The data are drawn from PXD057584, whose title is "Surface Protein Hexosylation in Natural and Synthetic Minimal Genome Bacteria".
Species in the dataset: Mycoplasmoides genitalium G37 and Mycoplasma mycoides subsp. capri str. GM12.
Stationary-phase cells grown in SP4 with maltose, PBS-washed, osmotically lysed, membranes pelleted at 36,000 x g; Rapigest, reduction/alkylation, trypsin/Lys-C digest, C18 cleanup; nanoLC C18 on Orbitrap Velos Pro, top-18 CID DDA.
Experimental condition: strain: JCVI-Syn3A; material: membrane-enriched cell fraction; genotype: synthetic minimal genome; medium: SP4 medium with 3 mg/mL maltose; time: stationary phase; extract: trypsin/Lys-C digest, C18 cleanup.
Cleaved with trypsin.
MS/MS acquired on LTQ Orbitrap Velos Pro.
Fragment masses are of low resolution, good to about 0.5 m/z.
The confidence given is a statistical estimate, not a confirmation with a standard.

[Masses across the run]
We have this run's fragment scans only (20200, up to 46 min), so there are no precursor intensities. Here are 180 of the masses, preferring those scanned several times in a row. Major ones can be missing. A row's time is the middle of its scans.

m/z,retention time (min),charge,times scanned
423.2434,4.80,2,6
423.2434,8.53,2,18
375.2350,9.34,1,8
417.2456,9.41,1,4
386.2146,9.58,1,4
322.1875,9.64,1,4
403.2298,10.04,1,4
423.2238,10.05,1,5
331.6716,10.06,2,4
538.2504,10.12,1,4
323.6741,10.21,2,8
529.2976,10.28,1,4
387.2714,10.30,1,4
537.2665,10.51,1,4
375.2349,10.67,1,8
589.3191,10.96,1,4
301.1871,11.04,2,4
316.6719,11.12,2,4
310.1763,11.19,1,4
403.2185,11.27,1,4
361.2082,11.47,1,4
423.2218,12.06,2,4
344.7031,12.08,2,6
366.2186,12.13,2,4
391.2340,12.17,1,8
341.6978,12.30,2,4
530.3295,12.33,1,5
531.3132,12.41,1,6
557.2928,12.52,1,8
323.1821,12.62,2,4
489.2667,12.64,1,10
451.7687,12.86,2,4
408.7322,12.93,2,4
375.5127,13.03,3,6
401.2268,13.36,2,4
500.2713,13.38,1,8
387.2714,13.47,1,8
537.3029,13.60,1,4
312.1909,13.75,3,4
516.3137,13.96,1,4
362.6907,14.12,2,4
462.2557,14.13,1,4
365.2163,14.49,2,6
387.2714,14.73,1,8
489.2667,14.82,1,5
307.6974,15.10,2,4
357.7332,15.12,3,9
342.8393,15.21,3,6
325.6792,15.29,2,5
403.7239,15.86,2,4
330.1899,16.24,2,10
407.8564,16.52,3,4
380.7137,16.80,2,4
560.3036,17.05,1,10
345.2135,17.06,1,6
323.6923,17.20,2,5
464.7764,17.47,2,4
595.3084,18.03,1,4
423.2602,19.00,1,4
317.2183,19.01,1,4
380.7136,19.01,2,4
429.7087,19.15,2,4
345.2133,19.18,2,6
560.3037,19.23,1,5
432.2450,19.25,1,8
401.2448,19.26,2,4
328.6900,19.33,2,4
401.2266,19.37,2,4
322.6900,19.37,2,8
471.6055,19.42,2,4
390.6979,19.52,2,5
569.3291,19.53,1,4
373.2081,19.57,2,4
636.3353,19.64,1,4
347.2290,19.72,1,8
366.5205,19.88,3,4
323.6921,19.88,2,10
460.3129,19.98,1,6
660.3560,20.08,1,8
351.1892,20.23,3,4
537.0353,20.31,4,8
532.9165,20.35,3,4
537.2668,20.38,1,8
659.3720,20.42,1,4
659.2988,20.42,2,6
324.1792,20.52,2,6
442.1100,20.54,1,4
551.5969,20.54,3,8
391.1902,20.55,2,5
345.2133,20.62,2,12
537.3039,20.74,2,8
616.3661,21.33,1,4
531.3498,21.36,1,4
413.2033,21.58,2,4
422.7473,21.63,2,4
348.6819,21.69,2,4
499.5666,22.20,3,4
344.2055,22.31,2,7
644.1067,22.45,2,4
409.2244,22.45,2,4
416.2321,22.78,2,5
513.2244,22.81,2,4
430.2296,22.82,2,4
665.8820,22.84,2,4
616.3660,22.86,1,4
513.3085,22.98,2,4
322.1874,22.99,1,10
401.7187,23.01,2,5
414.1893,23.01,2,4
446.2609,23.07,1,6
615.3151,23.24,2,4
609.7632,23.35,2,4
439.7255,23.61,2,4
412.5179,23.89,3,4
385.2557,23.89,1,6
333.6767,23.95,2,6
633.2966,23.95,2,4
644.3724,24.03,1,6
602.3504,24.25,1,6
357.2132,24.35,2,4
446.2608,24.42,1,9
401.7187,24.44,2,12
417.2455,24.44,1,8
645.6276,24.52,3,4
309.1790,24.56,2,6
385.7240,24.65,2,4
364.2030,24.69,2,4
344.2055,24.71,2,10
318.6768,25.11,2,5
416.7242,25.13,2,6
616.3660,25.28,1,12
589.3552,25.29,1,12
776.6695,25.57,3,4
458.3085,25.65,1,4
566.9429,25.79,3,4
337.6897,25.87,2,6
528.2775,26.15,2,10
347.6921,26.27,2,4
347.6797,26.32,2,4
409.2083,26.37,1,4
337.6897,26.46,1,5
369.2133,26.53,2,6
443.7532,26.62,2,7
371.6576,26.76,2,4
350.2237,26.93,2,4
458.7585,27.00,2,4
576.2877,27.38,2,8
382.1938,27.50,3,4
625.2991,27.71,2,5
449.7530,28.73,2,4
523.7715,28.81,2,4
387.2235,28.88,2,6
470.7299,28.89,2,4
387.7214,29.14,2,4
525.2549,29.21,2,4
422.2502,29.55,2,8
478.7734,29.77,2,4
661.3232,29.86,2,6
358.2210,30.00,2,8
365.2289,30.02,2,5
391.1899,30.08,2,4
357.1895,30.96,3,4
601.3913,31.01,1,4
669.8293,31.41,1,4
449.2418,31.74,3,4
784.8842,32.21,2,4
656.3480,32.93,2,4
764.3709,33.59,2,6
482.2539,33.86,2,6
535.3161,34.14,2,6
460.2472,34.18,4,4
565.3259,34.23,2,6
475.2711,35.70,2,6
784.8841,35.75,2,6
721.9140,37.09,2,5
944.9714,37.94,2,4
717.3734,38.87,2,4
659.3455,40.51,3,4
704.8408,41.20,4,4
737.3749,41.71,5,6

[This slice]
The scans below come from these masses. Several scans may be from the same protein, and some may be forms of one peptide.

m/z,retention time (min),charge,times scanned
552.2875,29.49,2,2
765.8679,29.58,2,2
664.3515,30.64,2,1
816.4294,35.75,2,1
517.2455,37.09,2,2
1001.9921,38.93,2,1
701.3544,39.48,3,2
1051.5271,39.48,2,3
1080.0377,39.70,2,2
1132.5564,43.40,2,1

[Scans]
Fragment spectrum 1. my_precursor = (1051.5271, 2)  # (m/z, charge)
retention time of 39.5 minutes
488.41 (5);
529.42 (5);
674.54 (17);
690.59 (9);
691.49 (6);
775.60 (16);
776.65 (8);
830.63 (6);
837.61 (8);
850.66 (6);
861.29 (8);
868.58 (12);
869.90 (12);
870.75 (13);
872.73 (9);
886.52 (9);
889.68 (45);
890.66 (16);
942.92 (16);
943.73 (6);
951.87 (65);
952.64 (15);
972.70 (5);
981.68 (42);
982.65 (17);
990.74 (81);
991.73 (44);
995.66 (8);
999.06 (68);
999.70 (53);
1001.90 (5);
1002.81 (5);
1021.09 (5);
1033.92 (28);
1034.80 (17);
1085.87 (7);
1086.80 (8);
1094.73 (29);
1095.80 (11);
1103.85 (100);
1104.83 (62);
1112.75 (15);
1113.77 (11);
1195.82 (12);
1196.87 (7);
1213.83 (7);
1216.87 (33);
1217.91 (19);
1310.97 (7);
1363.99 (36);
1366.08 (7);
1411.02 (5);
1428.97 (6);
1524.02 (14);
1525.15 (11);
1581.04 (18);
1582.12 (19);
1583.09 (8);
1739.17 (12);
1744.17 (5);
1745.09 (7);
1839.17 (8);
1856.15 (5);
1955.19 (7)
Best hit: VTYGTGC[Carbamidomethyl]FILTNTGEEIVK (near certain, 99%)
Protein: Glycerol kinase (glpK, Q6MTY7, Mycoplasma mycoides)
Labelled peaks: 1103.85 (y10); 990.74 (y9); 951.87 (y17 2+); 1104.83 (y10 13C); 999.70 (b9); 889.68 (y8); 991.73 (y9 13C); 981.68 (b9-H2O); 1363.99 (y12); 1216.87 (y11); 1094.73 (b10-H2O); 1217.91 (y11 13C); 1582.12 (y14 13C); 1581.04 (y14); 982.65 (b9-H2O 13C); 674.54 (y6); 775.60 (y7); 942.92 (y17-H2O 2+); 890.66 (y8 13C); 1112.75 (b10); 1524.02 (y13); 1739.17 (y16); 1195.82 (b11-H2O); 868.58 (b8-H2O); 1095.80 (b10-H2O 13C); 1113.77 (b10 13C); 1525.15 (y13 13C); 872.73 (y8-NH3); 886.52 (b8); 1086.80 (y10-NH3); 861.29 (y16-H2O 2+); 1839.17 (b17-H2O); 776.65 (y7 13C); 1196.87 (b11-H2O 13C); 1085.87 (y10-H2O); 1213.83 (b11); 1428.97 (b13); 488.41 (y4); 972.70 (y9-H2O); 1411.02 (b13-H2O); 1744.17 (b16)

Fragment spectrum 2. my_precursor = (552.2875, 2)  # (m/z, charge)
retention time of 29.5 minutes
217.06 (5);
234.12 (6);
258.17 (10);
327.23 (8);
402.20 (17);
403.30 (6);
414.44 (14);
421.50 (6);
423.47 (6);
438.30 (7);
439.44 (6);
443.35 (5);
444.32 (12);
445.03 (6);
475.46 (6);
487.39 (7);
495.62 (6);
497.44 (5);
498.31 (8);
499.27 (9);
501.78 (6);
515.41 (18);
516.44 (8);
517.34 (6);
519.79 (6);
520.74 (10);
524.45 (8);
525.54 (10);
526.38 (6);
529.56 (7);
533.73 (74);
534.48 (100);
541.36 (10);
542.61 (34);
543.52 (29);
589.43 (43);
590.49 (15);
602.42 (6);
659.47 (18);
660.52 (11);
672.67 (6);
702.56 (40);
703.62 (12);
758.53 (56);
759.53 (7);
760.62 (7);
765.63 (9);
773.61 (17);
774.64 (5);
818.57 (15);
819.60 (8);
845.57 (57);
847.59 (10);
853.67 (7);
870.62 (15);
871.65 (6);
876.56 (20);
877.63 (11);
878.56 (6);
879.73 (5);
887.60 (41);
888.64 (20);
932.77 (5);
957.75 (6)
Best hit: SQ[Deamidated]NAINQISK (near certain, 98%)
Protein: Prolipoprotein (TS59_0679, A0AAE2JSY5, Mycoplasma mycoides)
Labelled peaks: 589.43 (y5); 887.60 (y8); 702.56 (y6); 888.64 (y8 13C); 515.41 (b5); 773.61 (y7); 402.20 (b4); 590.49 (y5 13C); 870.62 (b8 or y8-NH3); 703.62 (y6 13C); 444.32 (y8 2+); 498.31 (b5-NH3); 516.44 (b5 13C); 487.39 (a5); 403.30 (b4 13C); 475.46 (y4); 774.64 (y7 13C); 497.44 (b5-H2O)

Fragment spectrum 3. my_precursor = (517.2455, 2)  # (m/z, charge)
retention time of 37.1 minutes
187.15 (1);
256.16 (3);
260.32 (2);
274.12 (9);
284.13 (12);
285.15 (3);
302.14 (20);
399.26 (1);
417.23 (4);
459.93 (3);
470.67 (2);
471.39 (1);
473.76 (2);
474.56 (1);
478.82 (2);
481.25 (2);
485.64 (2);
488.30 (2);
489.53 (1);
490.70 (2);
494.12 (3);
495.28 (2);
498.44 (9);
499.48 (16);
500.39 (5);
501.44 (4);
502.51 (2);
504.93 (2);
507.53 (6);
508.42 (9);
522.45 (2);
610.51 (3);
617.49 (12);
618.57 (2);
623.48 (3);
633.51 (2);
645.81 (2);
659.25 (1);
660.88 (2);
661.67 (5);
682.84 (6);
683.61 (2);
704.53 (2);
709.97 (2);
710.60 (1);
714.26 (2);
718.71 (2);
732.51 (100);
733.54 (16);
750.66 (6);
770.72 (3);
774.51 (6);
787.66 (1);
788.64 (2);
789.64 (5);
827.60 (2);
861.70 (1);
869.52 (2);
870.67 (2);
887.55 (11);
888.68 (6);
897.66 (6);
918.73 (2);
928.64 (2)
Best hit: DWDDELLK (near certain, 99%)
Protein: Glycerol kinase (glpK, Q6MTY7, Mycoplasma mycoides)
Labelled peaks: 732.51 (y6); 302.14 (b2); 733.54 (y6 13C); 284.13 (b2-H2O); 617.49 (y5); 887.55 (b7); 508.42 (precursor-H2O 2+); 274.12 (a2); 888.68 (b7 13C); 774.51 (b6); 417.23 (b3); 459.93 (y7 2+); 869.52 (b7-H2O); 618.57 (y5 13C)

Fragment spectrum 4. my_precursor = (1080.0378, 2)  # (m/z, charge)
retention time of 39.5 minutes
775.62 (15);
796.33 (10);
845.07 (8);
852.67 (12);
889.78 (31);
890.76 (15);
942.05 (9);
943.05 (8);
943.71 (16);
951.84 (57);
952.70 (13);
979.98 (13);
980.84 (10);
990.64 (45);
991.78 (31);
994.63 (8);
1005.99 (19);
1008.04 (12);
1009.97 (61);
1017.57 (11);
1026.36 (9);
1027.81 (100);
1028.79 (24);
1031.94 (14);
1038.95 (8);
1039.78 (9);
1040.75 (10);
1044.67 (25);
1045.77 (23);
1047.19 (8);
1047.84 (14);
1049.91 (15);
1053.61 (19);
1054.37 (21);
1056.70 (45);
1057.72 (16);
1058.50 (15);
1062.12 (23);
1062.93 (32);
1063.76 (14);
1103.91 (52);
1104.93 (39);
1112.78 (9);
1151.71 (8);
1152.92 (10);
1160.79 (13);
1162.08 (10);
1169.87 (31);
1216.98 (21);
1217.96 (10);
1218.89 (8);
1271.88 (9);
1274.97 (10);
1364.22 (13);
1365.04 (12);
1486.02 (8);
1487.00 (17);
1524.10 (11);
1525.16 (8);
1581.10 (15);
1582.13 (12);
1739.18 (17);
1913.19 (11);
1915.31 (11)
Compared with scan 1, the neutral mass is about 57.02 Da heavier. Shared peaks include that scan's y8, y9, y10, y11, y13, y14, y16 and y17 2+. Moved by the same mass: that scan's b8 to 943.71, b9 to 1056.70, b10 to 1169.87, b13 to 1486.02.
Best hit: [Carbamidomethyl]-VTYGTGC[Carbamidomethyl]FILTNTGEEIVK (toss-up, 60%); alternatively another sequence or form (toss-up, 40%)
Protein: Glycerol kinase (glpK, Q6MTY7, Mycoplasma mycoides), if the peptide is right
Labelled peaks: 951.84 (y17 2+); 1103.91 (y10); 1056.70 (b9); 990.64 (y9); 1104.93 (y10 13C); 889.78 (y8); 1169.87 (b10); 991.78 (y9 13C); 1216.98 (y11); 1739.18 (y16); 1057.72 (b9 13C); 943.71 (b8); 890.76 (y8 13C); 775.62 (y7); 1581.10 (y14); 1582.13 (y14 13C); 1524.10 (y13); 1217.96 (y11 13C); 1486.02 (b13); 1525.16 (y13 13C); 1151.71 (b10-H2O)

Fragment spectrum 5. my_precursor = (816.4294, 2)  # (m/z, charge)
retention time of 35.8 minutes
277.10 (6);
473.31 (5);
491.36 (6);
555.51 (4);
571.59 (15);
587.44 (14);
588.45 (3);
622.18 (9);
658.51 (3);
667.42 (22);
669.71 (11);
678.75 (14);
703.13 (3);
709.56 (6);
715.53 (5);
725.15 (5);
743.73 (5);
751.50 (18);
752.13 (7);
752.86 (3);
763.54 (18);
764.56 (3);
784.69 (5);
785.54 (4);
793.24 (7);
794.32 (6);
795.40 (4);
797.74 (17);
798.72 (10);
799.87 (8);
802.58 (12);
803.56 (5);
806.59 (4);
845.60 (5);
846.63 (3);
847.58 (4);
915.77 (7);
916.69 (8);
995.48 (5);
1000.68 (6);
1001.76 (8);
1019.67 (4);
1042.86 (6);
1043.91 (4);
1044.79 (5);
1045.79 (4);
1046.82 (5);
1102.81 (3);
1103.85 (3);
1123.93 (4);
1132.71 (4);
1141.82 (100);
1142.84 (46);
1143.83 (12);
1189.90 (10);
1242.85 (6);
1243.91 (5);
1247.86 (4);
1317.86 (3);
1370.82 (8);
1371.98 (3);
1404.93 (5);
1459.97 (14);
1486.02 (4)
Best hit: FELTPELSKPEVDK (near certain, 99%)
Protein: Glycerol kinase (glpK, Q6MTY7, Mycoplasma mycoides)
Labelled peaks: 1141.82 (y10); 571.59 (y10 2+); 678.75 (y12 2+); 587.44 (y5); 802.58 (y7); 669.71 (y12-H2O 2+); 622.18 (y11 2+); 1370.82 (b12); 915.77 (y8); 491.36 (b4); 1242.85 (y11); 277.10 (b2); 1044.79 (y9); 715.53 (y6); 1243.91 (y11 13C); 803.56 (y7 13C); 1486.02 (b13); 588.45 (b5); 1371.98 (b12 13C)

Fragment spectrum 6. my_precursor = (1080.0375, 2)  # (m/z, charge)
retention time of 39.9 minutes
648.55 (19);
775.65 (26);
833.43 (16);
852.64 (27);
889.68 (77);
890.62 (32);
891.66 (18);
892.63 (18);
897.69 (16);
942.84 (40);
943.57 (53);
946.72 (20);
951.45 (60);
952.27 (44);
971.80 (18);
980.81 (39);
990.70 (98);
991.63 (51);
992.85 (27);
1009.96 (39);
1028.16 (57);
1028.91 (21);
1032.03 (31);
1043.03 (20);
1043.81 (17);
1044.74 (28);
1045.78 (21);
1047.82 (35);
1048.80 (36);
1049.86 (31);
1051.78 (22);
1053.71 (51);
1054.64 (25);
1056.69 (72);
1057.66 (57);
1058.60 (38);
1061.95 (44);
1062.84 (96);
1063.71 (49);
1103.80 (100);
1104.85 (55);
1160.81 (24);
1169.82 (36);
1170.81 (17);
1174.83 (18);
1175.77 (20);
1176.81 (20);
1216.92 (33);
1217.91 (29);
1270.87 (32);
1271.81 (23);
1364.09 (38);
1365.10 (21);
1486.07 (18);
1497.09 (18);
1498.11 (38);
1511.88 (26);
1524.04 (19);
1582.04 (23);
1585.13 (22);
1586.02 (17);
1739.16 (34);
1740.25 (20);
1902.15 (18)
Against scan 1, the neutral mass is about 57.02 Da heavier. Recurring here: that scan's y7, y8, y9, y10, y11, y12, y13 and y16. Shifted by that mass: that scan's b8 to 943.57, b9 to 1056.69, b10 to 1169.82, b11 to 1270.87.
Best hit: [Carbamidomethyl]-VTYGTGC[Carbamidomethyl]FILTNTGEEIVK (likely, 75%); alternatively another sequence or form (long shot, 25%)
Protein: Glycerol kinase (glpK, Q6MTY7, Mycoplasma mycoides), if the peptide is right
Labelled peaks: 1103.80 (y10); 990.70 (y9); 889.68 (y8); 1056.69 (b9); 1057.66 (b9 13C); 1104.85 (y10 13C); 943.57 (b8); 991.63 (y9 13C); 1364.09 (y12); 1169.82 (b10); 1739.16 (y16); 1216.92 (y11); 890.62 (y8 13C); 1270.87 (b11); 1217.91 (y11 13C); 775.65 (y7); 1271.81 (b11 13C); 1365.10 (y12 13C); 1740.25 (y16 13C); 1524.04 (y13); 1902.15 (y17); 1170.81 (b10 13C)

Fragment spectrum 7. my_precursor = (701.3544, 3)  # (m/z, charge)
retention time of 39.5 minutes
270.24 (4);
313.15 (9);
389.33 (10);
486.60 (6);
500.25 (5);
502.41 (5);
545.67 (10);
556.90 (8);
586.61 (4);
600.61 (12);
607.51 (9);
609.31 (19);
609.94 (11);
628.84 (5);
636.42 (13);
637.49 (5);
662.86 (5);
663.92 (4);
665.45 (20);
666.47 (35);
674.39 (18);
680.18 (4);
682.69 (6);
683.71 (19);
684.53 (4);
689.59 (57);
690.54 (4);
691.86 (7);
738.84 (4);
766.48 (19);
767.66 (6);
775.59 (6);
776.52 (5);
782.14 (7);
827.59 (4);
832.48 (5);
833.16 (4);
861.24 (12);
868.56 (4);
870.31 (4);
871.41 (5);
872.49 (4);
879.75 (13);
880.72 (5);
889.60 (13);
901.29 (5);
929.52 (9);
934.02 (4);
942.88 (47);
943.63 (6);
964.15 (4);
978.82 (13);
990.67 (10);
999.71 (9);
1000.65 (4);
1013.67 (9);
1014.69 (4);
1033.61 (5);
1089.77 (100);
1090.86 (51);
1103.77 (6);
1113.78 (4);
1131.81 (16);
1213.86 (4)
Same neutral mass as scan 1, at another charge and at about the same time. The peaks in common include scan 1's b9, b11, y6, y7, y8, y9 and y10.
Best hit: VTYGTGC[Carbamidomethyl]FILTNTGEEIVK (very likely, 90%)
Protein: Glycerol kinase (glpK, Q6MTY7, Mycoplasma mycoides)
Labelled peaks: 942.88 (y17-H2O 2+); 609.31 (y11 2+); 674.39 (y6); 889.60 (y8); 978.82 (b18 2+); 861.24 (y16-H2O 2+); 990.67 (y9); 607.51 (b11 2+); 999.71 (b9); 556.90 (b10 2+); 682.69 (y12 2+); 775.59 (y7); 1103.77 (y10); 1000.65 (b9 13C); 1213.86 (b11); 868.56 (b8-H2O); 870.31 (y16 2+)

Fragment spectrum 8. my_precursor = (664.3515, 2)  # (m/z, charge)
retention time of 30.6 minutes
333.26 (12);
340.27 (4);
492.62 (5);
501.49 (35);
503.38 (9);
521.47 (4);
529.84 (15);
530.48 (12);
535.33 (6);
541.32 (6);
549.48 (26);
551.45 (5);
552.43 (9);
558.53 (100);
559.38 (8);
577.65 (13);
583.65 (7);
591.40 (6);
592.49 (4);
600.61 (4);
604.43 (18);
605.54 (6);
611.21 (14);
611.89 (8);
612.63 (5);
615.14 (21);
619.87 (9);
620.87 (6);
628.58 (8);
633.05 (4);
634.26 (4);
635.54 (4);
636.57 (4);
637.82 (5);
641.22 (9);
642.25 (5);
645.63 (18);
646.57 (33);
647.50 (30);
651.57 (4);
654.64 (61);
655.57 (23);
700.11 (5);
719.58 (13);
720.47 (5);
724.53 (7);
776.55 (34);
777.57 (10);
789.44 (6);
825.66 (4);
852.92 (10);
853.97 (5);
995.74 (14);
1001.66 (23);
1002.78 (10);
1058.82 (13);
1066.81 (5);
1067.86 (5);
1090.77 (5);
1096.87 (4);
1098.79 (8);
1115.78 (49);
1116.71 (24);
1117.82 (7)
Best hit: VIGGPQGDTGLTGR (near certain, 99%)
Protein: S-adenosylmethionine synthase (metK, Q6MTB6, Mycoplasma mycoides)
Labelled peaks: 558.53 (y12 2+); 1115.78 (y12); 501.49 (y10 2+); 776.55 (y8); 1116.71 (y12 13C); 1001.66 (y10); 615.14 (y13 2+); 604.43 (y6); 529.84 (y11 2+); 995.74 (b11); 1058.82 (y11); 719.58 (y7); 333.26 (y3); 1002.78 (y10 13C); 777.57 (y8 13C); 503.38 (y5); 552.43 (b6); 1098.79 (y12-NH3); 724.53 (b8); 535.33 (b6-NH3); 605.54 (y6 13C); 591.40 (b7-H2O); 720.47 (y7 13C); 1096.87 (b12); 825.66 (b9)

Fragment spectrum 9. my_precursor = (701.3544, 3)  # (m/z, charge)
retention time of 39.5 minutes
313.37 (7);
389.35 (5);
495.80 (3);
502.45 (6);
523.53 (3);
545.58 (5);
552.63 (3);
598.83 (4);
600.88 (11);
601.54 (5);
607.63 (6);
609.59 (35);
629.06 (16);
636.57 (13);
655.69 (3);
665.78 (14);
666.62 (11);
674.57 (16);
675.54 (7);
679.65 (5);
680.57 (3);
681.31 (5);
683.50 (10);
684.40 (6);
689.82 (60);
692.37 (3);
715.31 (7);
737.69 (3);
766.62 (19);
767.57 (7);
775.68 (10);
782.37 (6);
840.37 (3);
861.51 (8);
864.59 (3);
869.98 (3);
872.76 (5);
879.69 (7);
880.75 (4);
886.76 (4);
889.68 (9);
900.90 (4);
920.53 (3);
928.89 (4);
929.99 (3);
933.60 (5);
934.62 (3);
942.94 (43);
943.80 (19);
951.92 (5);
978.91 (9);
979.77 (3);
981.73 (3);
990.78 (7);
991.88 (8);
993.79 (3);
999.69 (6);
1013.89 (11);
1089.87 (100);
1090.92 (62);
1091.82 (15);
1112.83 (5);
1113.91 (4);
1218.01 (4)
Same precursor as scan 7 and at about the same time. Recurring here: scan 7's b9, b11 2+, b18 2+, y6, y7, y8 and y9.
Best hit: VTYGTGC[Carbamidomethyl]FILTNTGEEIVK (very likely, 90%)
Protein: Glycerol kinase (glpK, Q6MTY7, Mycoplasma mycoides)
Labelled peaks: 942.94 (y17-H2O 2+); 674.57 (y6); 775.68 (y7); 889.68 (y8); 978.91 (b18 2+); 675.54 (y6 13C); 990.78 (y9); 999.69 (b9); 607.63 (b11 2+); 951.92 (y17 2+); 1112.83 (b10); 886.76 (b8); 1113.91 (b10 13C); 552.63 (y10 2+)

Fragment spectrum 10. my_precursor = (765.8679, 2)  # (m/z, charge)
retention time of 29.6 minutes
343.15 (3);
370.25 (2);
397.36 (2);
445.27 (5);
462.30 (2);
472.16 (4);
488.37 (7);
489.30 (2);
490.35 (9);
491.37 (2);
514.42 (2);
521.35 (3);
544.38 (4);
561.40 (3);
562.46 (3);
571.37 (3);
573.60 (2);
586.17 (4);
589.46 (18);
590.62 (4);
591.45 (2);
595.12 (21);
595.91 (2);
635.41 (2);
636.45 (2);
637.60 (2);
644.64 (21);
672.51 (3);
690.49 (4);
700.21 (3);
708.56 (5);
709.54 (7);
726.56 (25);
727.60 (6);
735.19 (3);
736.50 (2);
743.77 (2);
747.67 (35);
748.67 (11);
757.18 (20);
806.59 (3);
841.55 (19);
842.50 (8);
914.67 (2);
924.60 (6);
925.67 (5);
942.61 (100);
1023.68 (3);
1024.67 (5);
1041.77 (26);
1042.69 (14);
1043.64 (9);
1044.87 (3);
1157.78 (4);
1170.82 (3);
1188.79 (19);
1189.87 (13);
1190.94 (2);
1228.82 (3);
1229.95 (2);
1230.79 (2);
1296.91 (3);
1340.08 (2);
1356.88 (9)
Best hit: GGEVFVTDHTNAQR (near certain, 99%)
Protein: Glycerol kinase (glpK, Q6MTY7, Mycoplasma mycoides)
Labelled peaks: 942.61 (y8); 1041.77 (y9); 726.56 (y6); 595.12 (y10 2+); 644.64 (y11 2+); 757.18 (precursor-H2O 2+); 841.55 (y7); 1188.79 (y10); 589.46 (y5 or b6); 1042.69 (y9 13C); 1189.87 (y10 13C); 1043.64 (b10); 1356.88 (b13); 490.35 (b5); 842.50 (y7 13C); 488.37 (y4); 709.54 (y6-NH3); 727.60 (y6 13C); 708.56 (y6-H2O); 1024.67 (y9-NH3); 1157.78 (b11); 690.49 (b7); 1023.68 (y9-H2O); 1228.82 (b12); 561.40 (a6); 672.51 (b7-H2O); 491.37 (b5 13C); 462.30 (a5); 1229.95 (b12 13C); 489.30 (y4 13C); 914.67 (a9)

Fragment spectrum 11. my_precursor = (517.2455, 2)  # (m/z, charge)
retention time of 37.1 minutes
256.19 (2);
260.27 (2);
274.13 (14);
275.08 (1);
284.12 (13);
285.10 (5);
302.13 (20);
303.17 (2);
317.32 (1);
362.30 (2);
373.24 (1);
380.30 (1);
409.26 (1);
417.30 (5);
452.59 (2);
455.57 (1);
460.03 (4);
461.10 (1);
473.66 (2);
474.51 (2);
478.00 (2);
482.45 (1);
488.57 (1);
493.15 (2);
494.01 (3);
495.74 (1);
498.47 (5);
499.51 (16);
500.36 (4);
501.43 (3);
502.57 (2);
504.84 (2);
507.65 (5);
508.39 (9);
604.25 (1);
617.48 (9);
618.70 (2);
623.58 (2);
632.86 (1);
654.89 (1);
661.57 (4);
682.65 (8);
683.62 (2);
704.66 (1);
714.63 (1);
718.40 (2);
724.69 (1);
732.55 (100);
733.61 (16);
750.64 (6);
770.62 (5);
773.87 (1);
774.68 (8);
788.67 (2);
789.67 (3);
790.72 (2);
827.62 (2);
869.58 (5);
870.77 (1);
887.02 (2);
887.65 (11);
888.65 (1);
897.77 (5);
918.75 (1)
The same precursor as scan 3 and at about the same time. The peaks in common include that scan's b2, b3, b6, b7, y5, y6 and y7 2+.
Best hit: DWDDELLK (near certain, 99%)
Protein: Glycerol kinase (glpK, Q6MTY7, Mycoplasma mycoides)
Labelled peaks: 732.55 (y6); 302.13 (b2); 733.61 (y6 13C); 274.13 (a2); 284.12 (b2-H2O); 887.65 (b7); 508.39 (precursor-H2O 2+); 617.48 (y5); 774.68 (b6); 869.58 (b7-H2O); 417.30 (b3); 460.03 (y7 2+); 870.77 (b7-H2O 13C); 888.65 (b7 13C)

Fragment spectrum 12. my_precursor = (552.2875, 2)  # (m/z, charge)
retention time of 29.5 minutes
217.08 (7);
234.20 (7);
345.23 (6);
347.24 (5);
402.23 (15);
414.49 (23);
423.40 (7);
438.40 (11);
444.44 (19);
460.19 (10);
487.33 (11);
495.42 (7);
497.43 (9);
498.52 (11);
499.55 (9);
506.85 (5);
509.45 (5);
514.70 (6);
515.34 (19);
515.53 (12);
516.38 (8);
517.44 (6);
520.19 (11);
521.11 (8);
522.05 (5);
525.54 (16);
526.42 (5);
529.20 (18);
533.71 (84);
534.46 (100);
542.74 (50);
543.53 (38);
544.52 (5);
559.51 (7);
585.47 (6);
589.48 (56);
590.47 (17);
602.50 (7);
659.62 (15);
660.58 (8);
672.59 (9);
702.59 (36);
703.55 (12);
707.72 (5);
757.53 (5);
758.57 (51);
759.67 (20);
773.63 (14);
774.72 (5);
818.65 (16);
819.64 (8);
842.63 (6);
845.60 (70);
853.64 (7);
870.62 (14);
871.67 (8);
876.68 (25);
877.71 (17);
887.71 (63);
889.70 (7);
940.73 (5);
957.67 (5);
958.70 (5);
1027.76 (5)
The same precursor as scan 2 and at about the same time. Recurring here: that scan's b4, b5, y5, y6, y7, y8 and y8 2+.
Best hit: SQ[Deamidated]NAINQISK (near certain, 98%)
Protein: Prolipoprotein (TS59_0679, A0AAE2JSY5, Mycoplasma mycoides)
Labelled peaks: 887.71 (y8); 589.48 (y5); 702.59 (y6); 515.34 (b5); 444.44 (y8 2+); 590.47 (y5 13C); 402.23 (b4); 870.62 (b8); 773.63 (y7); 703.55 (y6 13C); 497.43 (b5-H2O); 871.67 (b8 13C); 853.64 (b8-NH3); 234.20 (y2); 842.63 (a8); 940.73 (b9-NH3); 774.72 (y7 13C); 957.67 (b9); 757.53 (b7); 347.24 (y3)

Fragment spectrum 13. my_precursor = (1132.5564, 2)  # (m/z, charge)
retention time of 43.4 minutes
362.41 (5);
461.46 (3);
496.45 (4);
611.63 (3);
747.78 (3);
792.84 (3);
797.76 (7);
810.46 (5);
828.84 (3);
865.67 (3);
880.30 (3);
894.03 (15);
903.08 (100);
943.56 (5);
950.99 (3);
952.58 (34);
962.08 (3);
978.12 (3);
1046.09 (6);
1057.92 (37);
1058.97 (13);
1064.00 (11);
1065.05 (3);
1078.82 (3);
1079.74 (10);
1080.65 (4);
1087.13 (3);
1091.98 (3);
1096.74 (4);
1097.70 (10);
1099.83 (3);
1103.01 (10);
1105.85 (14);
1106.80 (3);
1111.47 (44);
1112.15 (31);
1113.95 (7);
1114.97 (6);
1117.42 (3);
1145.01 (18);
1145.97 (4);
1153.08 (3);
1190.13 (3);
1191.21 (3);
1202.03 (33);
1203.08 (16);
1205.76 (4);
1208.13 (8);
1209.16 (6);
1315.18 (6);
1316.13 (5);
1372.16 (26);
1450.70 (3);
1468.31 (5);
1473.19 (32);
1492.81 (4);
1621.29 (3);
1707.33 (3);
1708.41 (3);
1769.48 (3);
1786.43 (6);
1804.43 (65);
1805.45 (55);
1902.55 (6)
Best hit: VYVVPSFTGLGSPYWDSFSR (toss-up, 45%); alternatively another sequence or form (toss-up, 55%)
Protein: Glycerol kinase (glpK, Q6MTY7, Mycoplasma mycoides), if the peptide is right
Labelled peaks: 1057.92 (y8); 1202.03 (y10); 1203.08 (y10 13C); 1058.97 (y8 13C); 1064.00 (b10); 1103.01 (b11-H2O); 1208.13 (b12); 797.76 (y6); 1209.16 (b12 13C); 362.41 (b3); 496.45 (y4); 1065.05 (b10 13C); 950.99 (b9); 792.84 (b7); 461.46 (b4); 611.63 (y5)

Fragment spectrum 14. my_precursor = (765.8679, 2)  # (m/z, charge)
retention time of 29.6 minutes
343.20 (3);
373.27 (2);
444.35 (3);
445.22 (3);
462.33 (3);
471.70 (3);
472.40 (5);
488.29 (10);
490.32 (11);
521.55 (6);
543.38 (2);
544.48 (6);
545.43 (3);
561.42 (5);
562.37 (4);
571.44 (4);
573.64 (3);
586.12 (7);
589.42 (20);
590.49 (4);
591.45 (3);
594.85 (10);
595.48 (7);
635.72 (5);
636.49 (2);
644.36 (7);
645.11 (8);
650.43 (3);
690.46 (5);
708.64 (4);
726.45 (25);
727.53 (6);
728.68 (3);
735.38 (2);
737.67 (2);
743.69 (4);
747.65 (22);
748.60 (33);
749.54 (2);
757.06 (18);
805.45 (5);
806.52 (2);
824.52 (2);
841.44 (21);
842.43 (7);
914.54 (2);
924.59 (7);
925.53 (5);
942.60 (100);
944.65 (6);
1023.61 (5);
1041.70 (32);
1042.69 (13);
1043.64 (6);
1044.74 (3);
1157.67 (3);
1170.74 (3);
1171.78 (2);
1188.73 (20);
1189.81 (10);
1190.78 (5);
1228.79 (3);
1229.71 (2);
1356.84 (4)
Same precursor as scan 10 and at about the same time. Shared peaks include scan 10's b13, y4, y6, y7, y8, y9, y10 and y10 2+.
Best hit: GGEVFVTDHTNAQR (near certain, 99%)
Protein: Glycerol kinase (glpK, Q6MTY7, Mycoplasma mycoides)
Labelled peaks: 942.60 (y8); 1041.70 (y9); 726.45 (y6); 841.44 (y7); 589.42 (y5 or b6); 1188.73 (y10); 757.06 (precursor-H2O 2+); 1042.69 (y9 13C); 490.32 (b5); 1189.81 (y10 13C); 594.85 (y10 2+); 488.29 (y4); 842.43 (y7 13C); 727.53 (y6 13C); 561.42 (a6); 805.45 (b8); 690.46 (b7); 1023.61 (y9-H2O); 1356.84 (b13); 1228.79 (b12); 343.20 (b4); 1157.67 (b11); 462.33 (a5); 1170.74 (y10-H2O); 824.52 (y7-NH3); 1229.71 (b12 13C); 806.52 (b8 13C); 914.54 (a9); 1171.78 (y10-H2O 13C)

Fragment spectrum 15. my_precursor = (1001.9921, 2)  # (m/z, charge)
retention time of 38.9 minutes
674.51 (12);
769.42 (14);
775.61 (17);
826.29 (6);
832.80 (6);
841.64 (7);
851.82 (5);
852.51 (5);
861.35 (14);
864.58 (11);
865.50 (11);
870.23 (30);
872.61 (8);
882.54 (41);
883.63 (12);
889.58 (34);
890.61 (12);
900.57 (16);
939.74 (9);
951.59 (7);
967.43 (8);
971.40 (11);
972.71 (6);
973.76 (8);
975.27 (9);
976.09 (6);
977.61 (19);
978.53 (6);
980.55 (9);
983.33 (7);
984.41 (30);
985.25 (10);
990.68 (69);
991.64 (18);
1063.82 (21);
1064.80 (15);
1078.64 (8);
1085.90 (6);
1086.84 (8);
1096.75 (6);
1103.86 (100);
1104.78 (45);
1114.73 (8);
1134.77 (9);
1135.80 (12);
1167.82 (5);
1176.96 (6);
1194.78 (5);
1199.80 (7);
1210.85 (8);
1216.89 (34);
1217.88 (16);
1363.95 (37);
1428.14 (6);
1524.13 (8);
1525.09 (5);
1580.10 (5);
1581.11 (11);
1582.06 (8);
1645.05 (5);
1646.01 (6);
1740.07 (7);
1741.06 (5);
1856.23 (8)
Against scan 1, this peptide measures about 99.07 Da lighter. Shared peaks include that scan's y7, y8, y9, y10, y11, y12, y14 and y17 2+. Shifted by that mass: scan 1's b9 to 900.57 (b8 here), b11 to 1114.73 (b10 here), b16 to 1645.05 (b15 here).
Best hit: TYGTGC[Carbamidomethyl]FILTNTGEEIVK (near certain, 99%)
Protein: Glycerol kinase (glpK, Q6MTY7, Mycoplasma mycoides)
Labelled peaks: 1103.86 (y10); 990.68 (y9); 1104.78 (y10 13C); 882.54 (b8-H2O); 1363.95 (y12); 889.58 (y8); 1216.89 (y11); 870.23 (y16 2+); 991.64 (y9 13C); 775.61 (y7); 900.57 (b8); 1217.88 (y11 13C); 769.42 (b7-H2O); 861.35 (y16-H2O 2+); 883.63 (b8-H2O 13C); 674.51 (y6); 890.61 (y8 13C); 1581.11 (y14); 1582.06 (y14 13C); 1114.73 (b10); 1210.85 (b11-H2O); 1199.80 (y11-NH3); 1740.07 (b16-H2O); 951.59 (y17 2+); 841.64 (y15 2+); 1085.90 (y10-H2O); 1646.01 (b15 13C); 1096.75 (b10-H2O); 972.71 (y9-H2O); 1645.05 (b15)

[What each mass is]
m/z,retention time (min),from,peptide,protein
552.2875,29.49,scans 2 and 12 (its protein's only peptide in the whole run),SQ[Deamidated]NAINQISK,Prolipoprotein (A0AAE2JSY5) (rests on one peptide)
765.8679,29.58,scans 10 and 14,GGEVFVTDHTNAQR,glpK
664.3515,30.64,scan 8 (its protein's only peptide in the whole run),VIGGPQGDTGLTGR,metK (rests on one peptide)
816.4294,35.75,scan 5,FELTPELSKPEVDK,glpK
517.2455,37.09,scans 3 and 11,DWDDELLK,glpK
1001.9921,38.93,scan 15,TYGTGC[Carbamidomethyl]FILTNTGEEIVK,glpK
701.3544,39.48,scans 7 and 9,VTYGTGC[Carbamidomethyl]FILTNTGEEIVK,glpK
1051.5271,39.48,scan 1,VTYGTGC[Carbamidomethyl]FILTNTGEEIVK,glpK
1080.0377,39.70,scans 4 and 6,[Carbamidomethyl]-VTYGTGC[Carbamidomethyl]FILTNTGEEIVK (uncertain),"glpK, if the peptide is right"
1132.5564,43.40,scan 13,VYVVPSFTGLGSPYWDSFSR (only a guess),"glpK, if the peptide is right"

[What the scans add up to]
- Scans 1, 3, 5, 7, 9, 10, 11, 14 and 15: 5 peptides of Glycerol kinase (glpK, Q6MTY7, Mycoplasma mycoides). These scans cover residues 176-189, 199-206, 267-285 and 472-485 of its 505 residues. Scans 4, 6 and 13 may belong here too.